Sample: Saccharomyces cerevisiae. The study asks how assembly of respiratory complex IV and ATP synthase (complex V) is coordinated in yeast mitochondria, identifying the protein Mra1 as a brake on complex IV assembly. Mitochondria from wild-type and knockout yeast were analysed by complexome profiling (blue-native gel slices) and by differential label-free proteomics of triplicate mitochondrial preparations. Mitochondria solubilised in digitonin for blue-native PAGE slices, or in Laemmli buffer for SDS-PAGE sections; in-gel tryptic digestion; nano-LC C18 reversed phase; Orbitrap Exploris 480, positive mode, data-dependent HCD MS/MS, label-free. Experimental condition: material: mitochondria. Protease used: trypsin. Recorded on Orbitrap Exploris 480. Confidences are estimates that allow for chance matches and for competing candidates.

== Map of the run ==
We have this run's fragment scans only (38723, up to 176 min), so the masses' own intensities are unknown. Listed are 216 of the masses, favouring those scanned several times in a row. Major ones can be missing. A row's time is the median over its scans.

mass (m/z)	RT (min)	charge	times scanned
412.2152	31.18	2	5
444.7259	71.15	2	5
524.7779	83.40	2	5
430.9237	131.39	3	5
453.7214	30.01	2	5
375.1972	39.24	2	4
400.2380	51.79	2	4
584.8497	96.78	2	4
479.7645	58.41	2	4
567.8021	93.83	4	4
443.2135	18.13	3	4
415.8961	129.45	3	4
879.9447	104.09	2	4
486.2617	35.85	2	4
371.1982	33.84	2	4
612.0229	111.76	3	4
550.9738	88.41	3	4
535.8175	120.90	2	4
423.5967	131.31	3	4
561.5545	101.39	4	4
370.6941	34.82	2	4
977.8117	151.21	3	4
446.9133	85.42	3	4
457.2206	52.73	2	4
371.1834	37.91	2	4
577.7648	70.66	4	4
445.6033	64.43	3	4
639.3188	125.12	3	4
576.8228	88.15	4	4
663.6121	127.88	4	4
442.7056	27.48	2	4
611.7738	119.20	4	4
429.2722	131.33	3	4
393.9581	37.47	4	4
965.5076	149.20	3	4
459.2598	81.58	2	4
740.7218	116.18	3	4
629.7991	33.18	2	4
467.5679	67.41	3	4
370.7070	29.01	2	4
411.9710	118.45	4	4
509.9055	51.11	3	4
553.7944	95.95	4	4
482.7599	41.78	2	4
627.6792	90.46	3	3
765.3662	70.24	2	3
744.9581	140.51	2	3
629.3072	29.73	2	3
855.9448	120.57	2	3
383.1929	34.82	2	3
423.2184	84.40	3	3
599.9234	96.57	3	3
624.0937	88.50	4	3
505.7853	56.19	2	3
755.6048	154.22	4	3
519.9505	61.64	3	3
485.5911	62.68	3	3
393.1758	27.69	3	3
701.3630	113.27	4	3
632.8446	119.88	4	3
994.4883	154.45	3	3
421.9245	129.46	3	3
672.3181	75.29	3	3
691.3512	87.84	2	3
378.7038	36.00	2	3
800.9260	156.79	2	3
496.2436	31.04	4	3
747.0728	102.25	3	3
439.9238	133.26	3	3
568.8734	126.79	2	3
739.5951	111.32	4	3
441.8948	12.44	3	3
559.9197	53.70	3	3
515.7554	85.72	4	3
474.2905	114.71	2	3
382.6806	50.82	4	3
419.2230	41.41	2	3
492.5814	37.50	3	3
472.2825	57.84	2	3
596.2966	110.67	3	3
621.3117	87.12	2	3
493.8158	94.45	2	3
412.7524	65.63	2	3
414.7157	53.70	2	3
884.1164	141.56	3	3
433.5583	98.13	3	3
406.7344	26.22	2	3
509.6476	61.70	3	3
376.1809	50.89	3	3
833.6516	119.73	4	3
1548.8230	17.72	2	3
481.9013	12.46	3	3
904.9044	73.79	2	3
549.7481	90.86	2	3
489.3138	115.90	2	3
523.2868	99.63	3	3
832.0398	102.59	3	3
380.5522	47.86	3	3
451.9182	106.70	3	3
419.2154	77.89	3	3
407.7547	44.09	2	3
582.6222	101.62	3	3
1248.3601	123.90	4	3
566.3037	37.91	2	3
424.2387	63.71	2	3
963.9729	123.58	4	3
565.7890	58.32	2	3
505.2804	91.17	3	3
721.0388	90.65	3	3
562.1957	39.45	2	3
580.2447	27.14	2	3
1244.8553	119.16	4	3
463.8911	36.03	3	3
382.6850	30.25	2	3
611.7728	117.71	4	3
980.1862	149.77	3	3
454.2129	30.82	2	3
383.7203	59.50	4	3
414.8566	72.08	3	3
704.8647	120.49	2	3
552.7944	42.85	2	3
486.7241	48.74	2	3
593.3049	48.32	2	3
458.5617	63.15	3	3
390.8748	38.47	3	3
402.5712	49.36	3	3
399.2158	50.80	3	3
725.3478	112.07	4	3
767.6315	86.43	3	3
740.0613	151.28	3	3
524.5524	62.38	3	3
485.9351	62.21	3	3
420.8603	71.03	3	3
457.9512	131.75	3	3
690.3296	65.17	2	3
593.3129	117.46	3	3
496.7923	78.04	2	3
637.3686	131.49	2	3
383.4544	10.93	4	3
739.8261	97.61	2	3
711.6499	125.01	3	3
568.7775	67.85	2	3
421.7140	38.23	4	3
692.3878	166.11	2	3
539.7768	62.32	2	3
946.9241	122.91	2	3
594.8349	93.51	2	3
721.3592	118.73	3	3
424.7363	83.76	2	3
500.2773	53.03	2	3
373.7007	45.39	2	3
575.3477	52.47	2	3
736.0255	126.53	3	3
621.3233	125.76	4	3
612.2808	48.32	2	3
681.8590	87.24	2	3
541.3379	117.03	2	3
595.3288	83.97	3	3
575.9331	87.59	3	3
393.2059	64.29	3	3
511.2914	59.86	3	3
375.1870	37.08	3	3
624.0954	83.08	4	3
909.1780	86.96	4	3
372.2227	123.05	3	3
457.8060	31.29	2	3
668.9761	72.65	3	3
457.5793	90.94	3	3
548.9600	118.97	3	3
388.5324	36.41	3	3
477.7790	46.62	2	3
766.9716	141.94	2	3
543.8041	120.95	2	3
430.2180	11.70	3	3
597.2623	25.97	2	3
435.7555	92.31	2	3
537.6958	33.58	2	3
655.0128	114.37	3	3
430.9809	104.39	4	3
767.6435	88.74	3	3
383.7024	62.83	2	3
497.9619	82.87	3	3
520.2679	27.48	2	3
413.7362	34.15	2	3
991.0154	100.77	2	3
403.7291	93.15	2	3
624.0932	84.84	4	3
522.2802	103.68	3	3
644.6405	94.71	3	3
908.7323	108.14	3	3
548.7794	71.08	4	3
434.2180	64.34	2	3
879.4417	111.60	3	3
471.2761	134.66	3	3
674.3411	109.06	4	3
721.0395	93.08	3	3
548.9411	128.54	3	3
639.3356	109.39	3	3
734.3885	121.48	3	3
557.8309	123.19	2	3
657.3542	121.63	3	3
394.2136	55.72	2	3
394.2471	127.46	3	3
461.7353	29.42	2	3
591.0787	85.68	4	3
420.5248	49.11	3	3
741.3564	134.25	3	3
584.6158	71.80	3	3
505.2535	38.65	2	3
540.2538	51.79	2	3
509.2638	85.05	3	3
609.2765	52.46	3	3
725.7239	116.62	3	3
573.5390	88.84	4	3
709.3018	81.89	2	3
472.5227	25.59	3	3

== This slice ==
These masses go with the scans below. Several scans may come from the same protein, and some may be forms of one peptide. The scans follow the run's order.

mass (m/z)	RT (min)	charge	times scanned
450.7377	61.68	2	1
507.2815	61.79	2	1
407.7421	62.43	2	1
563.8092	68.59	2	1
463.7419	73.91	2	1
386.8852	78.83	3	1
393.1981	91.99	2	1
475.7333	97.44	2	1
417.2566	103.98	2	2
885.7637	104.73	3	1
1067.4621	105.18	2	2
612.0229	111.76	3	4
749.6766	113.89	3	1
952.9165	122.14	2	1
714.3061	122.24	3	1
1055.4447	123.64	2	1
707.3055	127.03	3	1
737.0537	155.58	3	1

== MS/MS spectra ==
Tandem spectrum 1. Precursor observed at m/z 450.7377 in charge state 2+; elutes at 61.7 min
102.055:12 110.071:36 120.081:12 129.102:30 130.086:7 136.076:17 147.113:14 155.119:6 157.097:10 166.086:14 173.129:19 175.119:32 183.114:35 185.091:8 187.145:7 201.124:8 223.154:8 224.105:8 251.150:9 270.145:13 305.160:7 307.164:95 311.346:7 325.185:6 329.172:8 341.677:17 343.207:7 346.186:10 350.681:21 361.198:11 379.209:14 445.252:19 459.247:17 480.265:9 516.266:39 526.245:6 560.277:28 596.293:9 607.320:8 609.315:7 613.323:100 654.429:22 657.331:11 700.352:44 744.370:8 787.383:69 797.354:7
Ion assignments:
175.119: y1 +R
459.247: y3 +FH
516.266: y4 +G
613.323: y5 +P
307.164: y5^2+
700.352: y6 +S
350.681: y6^2+
787.383: y7 +S
201.124: b2 +LS
596.293: y5-NH3
341.677: y6-H2O^2+
183.114: b2-H2O
270.145: b3-H2O
173.129: a2
157.097: int SP-CO
185.091: int SP
110.071: H immonium
120.081: F immonium
Plausible peptides:
1) LSSPGFHR [secure, 99%]
Protein: MIOREX complex component 7 (MRX7, P53869)

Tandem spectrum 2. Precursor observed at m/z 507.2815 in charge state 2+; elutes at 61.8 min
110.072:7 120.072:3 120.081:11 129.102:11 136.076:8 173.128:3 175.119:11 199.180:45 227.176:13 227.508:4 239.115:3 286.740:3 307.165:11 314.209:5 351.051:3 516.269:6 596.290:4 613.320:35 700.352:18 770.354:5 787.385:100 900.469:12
Compared with scan 1, this peptide measures about 113.09 Da heavier. The peaks in common include scan 1's y1, y4, y5, y5^2+, y6 and y7. Moved by the same mass: scan 1's b2 to 314.209 (b3 here).
Ion assignments:
175.119: y1 +R
516.269: y4 +GFH
613.320: y5 +P
307.165: y5^2+
700.352: y6 +S
787.385: y7 +S
900.469: y8 +L
227.176: b2 +LL
314.209: b3 +S
596.290: y5-NH3
770.354: y7-NH3
199.180: a2
110.072: H immonium
120.081: F immonium
Plausible peptides:
1) LLSSPGFHR [secure, 99%]
Protein: MIOREX complex component 7 (MRX7, P53869)

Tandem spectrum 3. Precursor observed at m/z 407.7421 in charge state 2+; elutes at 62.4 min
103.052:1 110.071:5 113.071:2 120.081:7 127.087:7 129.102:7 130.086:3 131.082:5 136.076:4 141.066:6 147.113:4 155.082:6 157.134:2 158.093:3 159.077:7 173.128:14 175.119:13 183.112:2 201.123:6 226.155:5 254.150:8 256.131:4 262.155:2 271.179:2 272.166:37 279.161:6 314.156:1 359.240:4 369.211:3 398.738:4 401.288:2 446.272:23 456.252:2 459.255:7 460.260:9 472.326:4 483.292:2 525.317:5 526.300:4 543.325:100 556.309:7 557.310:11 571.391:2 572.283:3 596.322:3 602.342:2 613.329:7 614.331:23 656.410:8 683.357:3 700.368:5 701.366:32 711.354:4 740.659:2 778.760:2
Ion assignments:
175.119: y1 +R
359.240: y3 +AL
446.272: y4 +S
543.325: y5 +P
272.166: y5^2+
656.410: y6 +L
159.077: b2 +GT
369.211: b4 +LP
158.093: y1-NH3
271.179: y2-NH3
525.317: y5-H2O
526.300: y5-NH3
141.066: b2-H2O
254.150: b3-H2O
131.082: a2
398.738: prec-H2O^2+
256.131: int PSA
Plausible peptides:
1) GTLPSALR [secure, 99%]
Protein: Mitochondrial glycine transporter (HEM25, Q07534) (or a close relative)

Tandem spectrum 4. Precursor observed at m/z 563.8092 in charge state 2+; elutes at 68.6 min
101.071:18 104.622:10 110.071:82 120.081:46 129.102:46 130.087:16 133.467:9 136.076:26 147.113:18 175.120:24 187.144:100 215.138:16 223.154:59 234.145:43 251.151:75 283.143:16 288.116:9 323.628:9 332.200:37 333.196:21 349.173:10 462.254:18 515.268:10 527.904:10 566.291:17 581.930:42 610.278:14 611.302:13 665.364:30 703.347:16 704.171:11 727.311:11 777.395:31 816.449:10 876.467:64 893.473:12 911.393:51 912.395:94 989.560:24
Ion assignments:
147.113: y1 +K
234.145: y2 +S
349.173: y3 +D
462.254: y4 +L
777.395: y7 +SEV
876.467: y8 +V
989.560: y9 +L
251.151: b2 +HL
566.291: b5 +VSE
665.364: b6 +V
893.473: b8 +LD
129.102: y1-H2O
130.087: y1-NH3
223.154: a2
110.071: H immonium
Plausible peptides:
1) HLVSEVLDSK [secure, 99%]
Protein: Altered inheritance of mitochondria protein 46, mitochondrial (AIM46, P38885)

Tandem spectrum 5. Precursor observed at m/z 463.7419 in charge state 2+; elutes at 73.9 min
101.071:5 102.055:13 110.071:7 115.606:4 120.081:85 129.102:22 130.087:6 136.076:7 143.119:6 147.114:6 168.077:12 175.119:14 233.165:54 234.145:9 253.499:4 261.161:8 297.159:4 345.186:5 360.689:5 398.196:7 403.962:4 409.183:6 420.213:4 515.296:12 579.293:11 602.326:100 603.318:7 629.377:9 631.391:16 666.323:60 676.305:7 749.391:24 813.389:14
Ion assignments:
175.119: y1 +R
409.183: y3 +SM(+15.99)
579.293: y5 +GL
666.323: y6 +S
813.389: y7 +F
261.161: b2 +LF
345.186: y3-CH4SO
515.296: y5-CH4SO
602.326: y6-CH4SO
749.391: y7-CH4SO
398.196: y7-H2O^2+
233.165: a2
120.081: F immonium
Plausible peptides:
1) LFSGLSM(+15.99)R [secure, 99%]
Protein: Mitochondrial glycine transporter (HEM25, Q07534) (or a close relative)

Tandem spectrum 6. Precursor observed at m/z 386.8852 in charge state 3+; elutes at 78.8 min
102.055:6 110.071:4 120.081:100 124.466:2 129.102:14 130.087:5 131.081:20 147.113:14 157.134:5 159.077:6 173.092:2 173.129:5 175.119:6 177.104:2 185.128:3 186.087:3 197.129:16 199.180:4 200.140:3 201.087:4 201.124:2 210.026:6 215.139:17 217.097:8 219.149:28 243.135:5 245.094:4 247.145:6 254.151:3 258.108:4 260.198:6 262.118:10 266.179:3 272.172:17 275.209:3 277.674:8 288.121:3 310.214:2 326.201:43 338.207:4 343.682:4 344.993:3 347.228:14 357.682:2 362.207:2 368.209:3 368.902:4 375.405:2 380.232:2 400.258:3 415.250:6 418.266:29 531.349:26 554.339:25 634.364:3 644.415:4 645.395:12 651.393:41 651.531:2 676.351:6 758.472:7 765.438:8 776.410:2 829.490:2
Ion assignments:
175.119: y1 +R
272.172: y2 +P
554.339: y4 +PK(+57.02)
277.674: y4^2+
651.393: y5 +P
326.201: y5^2+
765.438: y6 +N
247.145: b2 +FV
634.364: y5-NH3
219.149: a2
262.118: int FN
380.232: int PPK(+57.02)
120.081: F immonium
Plausible peptides:
1) FVFNPPK(+57.02)PR [favoured, 75%]
Protein: Cytochrome c1, heme protein, mitochondrial (CYT1, P07143), if the peptide is right

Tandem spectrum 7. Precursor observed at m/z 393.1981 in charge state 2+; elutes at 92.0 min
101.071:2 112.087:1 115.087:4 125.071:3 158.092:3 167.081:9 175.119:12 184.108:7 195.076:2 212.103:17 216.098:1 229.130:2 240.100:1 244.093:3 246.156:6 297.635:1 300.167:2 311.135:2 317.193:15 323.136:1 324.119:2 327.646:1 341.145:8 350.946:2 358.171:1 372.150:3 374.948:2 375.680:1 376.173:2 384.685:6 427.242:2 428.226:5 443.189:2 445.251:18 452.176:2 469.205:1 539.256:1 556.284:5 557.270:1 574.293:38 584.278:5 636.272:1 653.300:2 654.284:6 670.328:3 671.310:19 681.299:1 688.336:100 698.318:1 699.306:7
Ion assignments:
175.119: y1 +R
246.156: y2 +A
317.193: y3 +A
445.251: y4 +Q
574.293: y5 +E
688.336: y6 +N
212.103: b2 +PN
341.145: b3 +E
469.205: b4 +Q
158.092: y1-NH3
229.130: y2-NH3
300.167: y3-NH3
427.242: y4-H2O
428.226: y4-NH3
556.284: y5-H2O
557.270: y5-NH3
670.328: y6-H2O
671.310: y6-NH3
195.076: b2-NH3
323.136: b3-H2O
324.119: b3-NH3
452.176: b4-NH3
184.108: a2
384.685: prec-NH3^2+
216.098: int NE-CO
244.093: int NE
372.150: int NEQ
443.189: int NEQA
101.071: Q immonium
112.087: R-NH3 immonium
Plausible peptides:
1) PNEQAAR [secure, 99%]
Protein: Cytochrome c1, heme protein, mitochondrial (CYT1, P07143)

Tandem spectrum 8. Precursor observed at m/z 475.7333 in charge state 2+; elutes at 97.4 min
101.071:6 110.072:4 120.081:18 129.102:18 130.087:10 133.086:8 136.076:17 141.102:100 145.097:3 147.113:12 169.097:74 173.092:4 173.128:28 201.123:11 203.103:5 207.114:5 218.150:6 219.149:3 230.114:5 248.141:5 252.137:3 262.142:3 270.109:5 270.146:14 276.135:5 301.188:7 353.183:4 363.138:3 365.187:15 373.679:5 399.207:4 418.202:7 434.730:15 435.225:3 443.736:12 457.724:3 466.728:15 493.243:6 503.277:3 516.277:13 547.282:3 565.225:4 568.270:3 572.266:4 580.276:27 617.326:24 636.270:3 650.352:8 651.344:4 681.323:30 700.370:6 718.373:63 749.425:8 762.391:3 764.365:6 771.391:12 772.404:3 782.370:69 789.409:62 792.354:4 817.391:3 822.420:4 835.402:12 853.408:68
Ion assignments:
147.113: y1 +K
218.150: y2 +A
365.187: y3 +M(+15.99)
493.243: y4 +Q
580.276: y5 +S
681.323: y6 +T
782.370: y7 +T
853.408: y8 +A
169.097: b2 +PA
270.146: b3 +T
129.102: y1-H2O
130.087: y1-NH3
201.123: y2-NH3
301.188: y3-CH4SO
516.277: y5-CH4SO
617.326: y6-CH4SO
718.373: y7-CH4SO
764.365: y7-H2O
789.409: y8-CH4SO
835.402: y8-H2O
418.202: y8-H2O^2+
252.137: b3-H2O
353.183: b4-H2O
568.270: b6-H2O
141.102: a2
443.736: prec-CH4SO^2+
466.728: prec-H2O^2+
145.097: int AT-CO
173.092: int AT
203.103: int TT
101.071: Q immonium
Plausible peptides:
1) PATTSQM(+15.99)AK [secure, 99%]
Protein: Cytochrome c1, heme protein, mitochondrial (CYT1, P07143)

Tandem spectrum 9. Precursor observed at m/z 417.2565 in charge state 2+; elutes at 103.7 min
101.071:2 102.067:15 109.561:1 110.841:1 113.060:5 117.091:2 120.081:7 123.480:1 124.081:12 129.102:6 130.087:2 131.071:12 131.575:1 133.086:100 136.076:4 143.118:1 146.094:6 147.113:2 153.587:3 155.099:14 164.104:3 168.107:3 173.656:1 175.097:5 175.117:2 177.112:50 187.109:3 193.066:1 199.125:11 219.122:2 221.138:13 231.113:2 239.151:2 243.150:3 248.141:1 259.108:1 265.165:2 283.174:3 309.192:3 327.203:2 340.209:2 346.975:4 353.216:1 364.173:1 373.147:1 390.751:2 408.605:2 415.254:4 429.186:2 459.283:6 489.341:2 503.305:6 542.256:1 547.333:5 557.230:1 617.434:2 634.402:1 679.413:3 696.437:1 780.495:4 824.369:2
Ion assignments: none made
Plausible peptides: not identified

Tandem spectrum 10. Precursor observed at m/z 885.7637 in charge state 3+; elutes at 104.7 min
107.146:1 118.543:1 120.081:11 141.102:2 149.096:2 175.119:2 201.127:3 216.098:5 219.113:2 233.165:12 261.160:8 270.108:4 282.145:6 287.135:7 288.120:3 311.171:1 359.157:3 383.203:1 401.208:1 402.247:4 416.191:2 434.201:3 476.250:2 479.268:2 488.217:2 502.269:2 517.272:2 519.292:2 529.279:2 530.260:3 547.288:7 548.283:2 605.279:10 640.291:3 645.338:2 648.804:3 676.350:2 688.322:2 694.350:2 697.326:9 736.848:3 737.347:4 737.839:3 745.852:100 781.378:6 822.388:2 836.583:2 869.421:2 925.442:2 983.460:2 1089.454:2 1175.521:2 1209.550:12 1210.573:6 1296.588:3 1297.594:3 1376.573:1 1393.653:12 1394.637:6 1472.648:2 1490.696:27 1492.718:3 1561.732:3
Ion assignments:
175.119: y1 +R
402.247: y3 +NL
517.272: y4 +D
645.338: y5 +Q
869.421: y7 +SH
983.460: y8 +N
1209.550: y10 +PE
605.279: y10^2+
1296.588: y11 +S
648.804: y11^2+
1393.653: y12 +P
697.326: y12^2+
1490.696: y13 +P
745.852: y13^2+
1561.732: y14 +A
781.378: y14^2+
261.160: b2 +FL
476.250: b4 +SQ
547.288: b5 +A
694.350: b6 +F
640.291: y11-NH3^2+
688.322: y12-H2O^2+
736.848: y13-H2O^2+
737.347: y13-NH3^2+
529.279: b5-H2O
530.260: b5-NH3
676.350: b6-H2O
1175.521: b22-H2O^2+
233.165: a2
519.292: a5
216.098: int SQ
219.113: int AF
270.108: int DTA-H2O
282.145: int PPS
287.135: int SQA
288.120: int DTA
359.157: int DTAA
434.201: int SQAF
120.081: F immonium
1297.594: y11 isotope
Plausible peptides:
1) FLSQAFIDTAAPPSPENSHQDNLR [secure, 99%]
Protein: Altered inheritance of mitochondria protein 46, mitochondrial (AIM46, P38885)

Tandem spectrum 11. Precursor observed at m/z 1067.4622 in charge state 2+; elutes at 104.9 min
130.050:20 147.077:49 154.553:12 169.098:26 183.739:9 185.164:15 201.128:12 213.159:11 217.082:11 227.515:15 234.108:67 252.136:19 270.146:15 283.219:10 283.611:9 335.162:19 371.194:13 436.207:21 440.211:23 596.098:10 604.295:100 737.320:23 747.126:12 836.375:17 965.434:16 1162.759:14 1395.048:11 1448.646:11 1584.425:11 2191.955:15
Ion assignments:
147.077: y1 +Q
234.108: y2 +S
335.162: y3 +T
436.207: y4 +T
604.295: y6 +PA
213.159: b2 +VL
737.320: b6
836.375: b7 +V
965.434: b8 +E
130.050: y1-NH3
217.082: y2-NH3
185.164: a2
169.098: int PA
252.136: int TPA-H2O
270.146: int TPA
371.194: int TPAT
Plausible peptides:
1) VLFDDM(+15.99)VEYEDGTPATTSQ [secure, 99%]
Protein: Cytochrome c1, heme protein, mitochondrial (CYT1, P07143)

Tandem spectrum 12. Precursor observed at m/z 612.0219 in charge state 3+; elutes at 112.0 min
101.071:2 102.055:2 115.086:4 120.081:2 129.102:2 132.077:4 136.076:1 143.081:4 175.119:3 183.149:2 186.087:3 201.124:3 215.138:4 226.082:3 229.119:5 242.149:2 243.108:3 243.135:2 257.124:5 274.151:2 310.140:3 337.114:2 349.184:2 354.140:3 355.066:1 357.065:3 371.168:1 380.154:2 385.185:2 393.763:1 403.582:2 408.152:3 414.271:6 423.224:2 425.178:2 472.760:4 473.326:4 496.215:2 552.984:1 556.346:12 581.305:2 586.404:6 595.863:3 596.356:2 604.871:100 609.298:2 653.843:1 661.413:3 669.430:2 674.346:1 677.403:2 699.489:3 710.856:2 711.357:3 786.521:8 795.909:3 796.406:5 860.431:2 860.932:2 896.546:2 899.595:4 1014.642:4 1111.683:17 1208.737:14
Ion assignments:
175.119: y1 +R
473.326: y4 +VKA
586.404: y5 +I
699.489: y6 +L
786.521: y7 +S
393.763: y7^2+
899.595: y8 +L
1014.642: y9 +D
1111.683: y10 +P
556.346: y10^2+
1208.737: y11 +P
604.871: y11^2+
661.413: y12^2+ +L
143.081: b2 +AA
257.124: b3 +N
385.185: b4 +Q
595.863: y11-H2O^2+
596.356: y11-NH3^2+
425.178: b5-NH3
496.215: b6-NH3
609.298: b7-NH3
115.086: a2
186.087: int AN
201.124: int LS
229.119: int DL
242.149: int GAL
243.108: int NQ
310.140: int PPD
371.168: int ANQG
423.224: int LPPD
101.071: Q immonium
Plausible peptides:
1) AANQGALPPDLSLIVKAR [secure, 99%]
Protein: Cytochrome c1, heme protein, mitochondrial (CYT1, P07143)

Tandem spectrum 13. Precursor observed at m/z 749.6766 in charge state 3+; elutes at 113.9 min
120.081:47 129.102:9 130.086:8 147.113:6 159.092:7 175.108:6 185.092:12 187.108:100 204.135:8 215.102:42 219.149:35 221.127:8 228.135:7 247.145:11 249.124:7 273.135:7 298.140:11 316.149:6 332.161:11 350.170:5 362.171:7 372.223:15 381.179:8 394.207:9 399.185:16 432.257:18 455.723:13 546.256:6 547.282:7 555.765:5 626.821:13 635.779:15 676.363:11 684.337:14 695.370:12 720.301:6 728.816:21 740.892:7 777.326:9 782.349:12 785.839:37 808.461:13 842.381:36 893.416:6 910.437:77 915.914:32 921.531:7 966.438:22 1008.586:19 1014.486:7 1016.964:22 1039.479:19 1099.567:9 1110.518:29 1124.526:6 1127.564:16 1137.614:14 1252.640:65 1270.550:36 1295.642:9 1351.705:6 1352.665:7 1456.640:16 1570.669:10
Ion assignments:
147.113: y1 +K
432.257: y3 +ER
547.282: y4 +D
684.337: y5 +H
910.437: y7 +PE
455.723: y7^2+
1039.479: y8 +E
1110.518: y9 +A
555.765: y9^2+
1270.550: y10 +C(+57.02)
635.779: y10^2+
1456.640: y11 +W
728.816: y11^2+
1570.669: y12 +N
785.839: y12^2+
842.381: y13^2+ +L
915.914: y14^2+ +F
966.438: y15^2+ +T
1016.964: y16^2+ +T
215.102: b2 +DV
316.149: b3 +T
129.102: y1-H2O
130.086: y1-NH3
893.416: y7-NH3
720.301: y11-NH3^2+
777.326: y12-NH3^2+
298.140: b3-H2O
399.185: b4-H2O
546.256: b5-H2O
187.108: a2
221.127: int TF-CO
228.135: int LN
249.124: int TF
332.161: int TTF-H2O
350.170: int TTF
120.081: F immonium
159.092: W immonium
Plausible peptides:
1) DVTTFLNWC(+57.02)AEPEHDERK [secure, 99%]
Protein: Cytochrome c1, heme protein, mitochondrial (CYT1, P07143)

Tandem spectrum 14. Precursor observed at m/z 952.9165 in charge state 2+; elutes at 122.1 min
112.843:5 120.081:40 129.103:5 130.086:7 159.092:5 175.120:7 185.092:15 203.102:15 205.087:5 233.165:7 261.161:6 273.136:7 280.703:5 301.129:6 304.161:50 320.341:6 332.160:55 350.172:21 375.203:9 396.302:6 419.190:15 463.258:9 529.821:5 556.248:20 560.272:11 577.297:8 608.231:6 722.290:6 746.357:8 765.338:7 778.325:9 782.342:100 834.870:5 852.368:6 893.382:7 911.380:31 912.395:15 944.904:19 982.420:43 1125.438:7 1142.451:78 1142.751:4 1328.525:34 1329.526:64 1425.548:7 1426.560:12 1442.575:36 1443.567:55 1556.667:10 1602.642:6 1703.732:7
Ion assignments:
175.120: y1 +R
304.161: y2 +E
419.190: y3 +D
556.248: y4 +H
782.342: y6 +PE
911.380: y7 +E
982.420: y8 +A
1142.451: y9 +C(+57.02)
1328.525: y10 +W
1442.575: y11 +N
778.325: y12^2+ +L
203.102: b2 +TT
350.172: b3 +F
463.258: b4 +L
577.297: b5 +N
893.382: y7-H2O
1125.438: y9-NH3
1425.548: y11-NH3
185.092: b2-H2O
332.160: b3-H2O
560.272: b5-NH3
746.357: b6-NH3
233.165: int FL-CO
261.161: int FL
273.136: int NW-CO
301.129: int NW
375.203: int FLN
608.231: int PEHDE
120.081: F immonium
159.092: W immonium
1426.560: y11-NH3 isotope
1443.567: y11 isotope
Plausible peptides:
1) TTFLNWC(+57.02)AEPEHDER [secure, 99%]
Protein: Cytochrome c1, heme protein, mitochondrial (CYT1, P07143)

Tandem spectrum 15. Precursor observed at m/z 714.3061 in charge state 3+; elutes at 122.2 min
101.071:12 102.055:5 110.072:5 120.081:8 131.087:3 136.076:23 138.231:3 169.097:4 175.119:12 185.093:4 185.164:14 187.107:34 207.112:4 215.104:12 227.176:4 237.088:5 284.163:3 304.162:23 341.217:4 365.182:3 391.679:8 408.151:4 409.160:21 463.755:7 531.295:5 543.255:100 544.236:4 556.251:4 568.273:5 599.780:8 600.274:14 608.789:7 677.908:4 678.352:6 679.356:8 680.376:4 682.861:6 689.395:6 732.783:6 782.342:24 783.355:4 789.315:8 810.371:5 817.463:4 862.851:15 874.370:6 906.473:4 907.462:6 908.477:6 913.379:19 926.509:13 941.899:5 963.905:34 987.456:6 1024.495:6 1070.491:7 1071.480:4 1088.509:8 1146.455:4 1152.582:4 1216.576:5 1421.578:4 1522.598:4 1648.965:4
Relative to scan 13, the neutral mass is about 106.11 Da lighter. Shared peaks include scan 13's b2. Moved by the same mass, divided by the ion's charge: that scan's y12^2+ to 732.783 (y11^2+ here), y13^2+ to 789.315 (y12^2+ here), y14^2+ to 862.851 (y13^2+ here), y15^2+ to 913.379 (y14^2+ here), y16^2+ to 963.905 (y15^2+ here).
Ion assignments:
175.119: y1 +R
304.162: y2 +E
556.251: y4 +HD
782.342: y6 +PE
391.679: y6^2+
732.783: y11^2+
789.315: y12^2+ +L
862.851: y13^2+ +F
913.379: y14^2+ +T
963.905: y15^2+ +T
215.104: b2 +DV
187.107: a2
102.055: E immonium
110.072: H immonium
120.081: F immonium
Plausible peptides:
1) DVTTFLNWC(+57.02)AEPEHDER plus a sodium ion in place of a proton (+21.982 Da), site not determined [probable, 90%]
Protein: Cytochrome c1, heme protein, mitochondrial (CYT1, P07143)

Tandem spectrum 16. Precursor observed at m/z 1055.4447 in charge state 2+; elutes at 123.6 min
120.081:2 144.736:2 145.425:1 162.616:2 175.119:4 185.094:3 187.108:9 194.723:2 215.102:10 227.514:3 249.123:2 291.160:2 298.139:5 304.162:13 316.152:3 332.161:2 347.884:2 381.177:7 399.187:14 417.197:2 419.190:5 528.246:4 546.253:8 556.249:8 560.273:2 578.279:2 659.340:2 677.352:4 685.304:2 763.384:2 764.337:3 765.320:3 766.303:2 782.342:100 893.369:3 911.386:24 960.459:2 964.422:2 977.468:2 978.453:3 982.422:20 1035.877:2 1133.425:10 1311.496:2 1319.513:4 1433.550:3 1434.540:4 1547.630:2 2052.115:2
Relative to scan 15, the neutral mass is about 31.02 Da lighter. Shared peaks include scan 15's b2, y1, y2, y4 and y6.
Ion assignments:
175.119: y1 +R
304.162: y2 +E
419.190: y3 +D
556.249: y4 +H
782.342: y6 +PE
911.386: y7 +E
982.422: y8 +A
1133.425: y9 +C(+47.98)
1319.513: y10 +W
1433.550: y11 +N
215.102: b2 +DV
316.152: b3 +T
417.197: b4 +T
677.352: b6 +FL
977.468: b8 +NW
764.337: y6-H2O
765.320: y6-NH3
893.369: y7-H2O
964.422: y8-H2O
298.139: b3-H2O
399.187: b4-H2O
546.253: b5-H2O
659.340: b6-H2O
960.459: b8-NH3
187.108: a2
249.123: int TF
120.081: F immonium
Plausible peptides:
1) DVTTFLNWC(+47.98)AEPEHDER [probable, 90%]
Protein: Cytochrome c1, heme protein, mitochondrial (CYT1, P07143)

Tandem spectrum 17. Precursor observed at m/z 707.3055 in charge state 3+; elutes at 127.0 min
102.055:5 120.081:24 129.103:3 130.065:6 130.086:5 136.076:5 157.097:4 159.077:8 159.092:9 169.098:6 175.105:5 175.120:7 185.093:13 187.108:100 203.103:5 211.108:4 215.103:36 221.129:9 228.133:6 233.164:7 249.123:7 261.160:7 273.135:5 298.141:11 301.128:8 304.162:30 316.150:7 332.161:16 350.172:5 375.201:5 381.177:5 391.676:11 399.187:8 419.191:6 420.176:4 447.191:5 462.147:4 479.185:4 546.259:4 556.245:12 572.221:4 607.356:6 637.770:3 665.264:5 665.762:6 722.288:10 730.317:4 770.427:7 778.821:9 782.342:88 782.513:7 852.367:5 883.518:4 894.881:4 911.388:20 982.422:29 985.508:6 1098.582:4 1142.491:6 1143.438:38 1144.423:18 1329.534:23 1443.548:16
Ion assignments: none made
Plausible peptides: no reliable match

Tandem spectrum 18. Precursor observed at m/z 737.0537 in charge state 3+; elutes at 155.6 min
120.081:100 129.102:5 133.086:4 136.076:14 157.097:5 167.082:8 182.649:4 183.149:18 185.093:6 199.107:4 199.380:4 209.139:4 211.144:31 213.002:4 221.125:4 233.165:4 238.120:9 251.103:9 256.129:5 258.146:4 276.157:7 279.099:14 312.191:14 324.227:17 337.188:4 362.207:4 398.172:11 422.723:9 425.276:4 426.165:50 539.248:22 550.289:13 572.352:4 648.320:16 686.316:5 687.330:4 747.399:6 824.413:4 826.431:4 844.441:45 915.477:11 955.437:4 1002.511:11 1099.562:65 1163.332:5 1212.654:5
Ion assignments: none made
Plausible peptides: unassigned

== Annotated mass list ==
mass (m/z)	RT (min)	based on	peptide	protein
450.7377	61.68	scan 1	LSSPGFHR	MRX7
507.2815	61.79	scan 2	LLSSPGFHR	MRX7
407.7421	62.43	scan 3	GTLPSALR	HEM25 (or a close relative)
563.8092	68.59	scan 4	HLVSEVLDSK	AIM46
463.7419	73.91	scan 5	LFSGLSM(+15.99)R	HEM25 (or a close relative)
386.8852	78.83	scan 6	FVFNPPK(+57.02)PR (uncertain)	CYT1, if the peptide is right
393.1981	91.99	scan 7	PNEQAAR	CYT1
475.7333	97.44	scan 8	PATTSQM(+15.99)AK	CYT1
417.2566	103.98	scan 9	unassigned	-
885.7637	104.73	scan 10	FLSQAFIDTAAPPSPENSHQDNLR	AIM46
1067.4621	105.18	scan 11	VLFDDM(+15.99)VEYEDGTPATTSQ	CYT1
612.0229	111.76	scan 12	AANQGALPPDLSLIVKAR	CYT1
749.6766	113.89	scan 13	DVTTFLNWC(+57.02)AEPEHDERK	CYT1
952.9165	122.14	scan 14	TTFLNWC(+57.02)AEPEHDER	CYT1
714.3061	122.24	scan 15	DVTTFLNWC(+57.02)AEPEHDER, carrying a sodium ion in place of a proton (+21.982 Da) at an undetermined site	CYT1
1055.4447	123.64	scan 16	DVTTFLNWC(+47.98)AEPEHDER	CYT1
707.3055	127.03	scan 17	unassigned	-
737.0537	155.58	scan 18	unassigned	-

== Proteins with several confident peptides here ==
- Scans 1 and 2: 2 peptides of MIOREX complex component 7 (MRX7, P53869). These scans cover residues 14-22 of its 86 residues.
- Scans 3 and 5: 2 peptides of Mitochondrial glycine transporter (HEM25, Q07534). These scans cover residues 62-69 and 277-284 of its 307 residues. Each could also come from a close relative.
- Scans 4 and 10: 2 peptides of Altered inheritance of mitochondria protein 46, mitochondrial (AIM46, P38885). These scans cover residues 129-162 of its 310 residues.
- Scans 7, 8, 11, 12, 13, 14, 15 and 16: 7 peptides of Cytochrome c1, heme protein, mitochondrial (CYT1, P07143). These scans cover residues 160-184 and 228-267 of its 309 residues. Scan 6 may belong here too.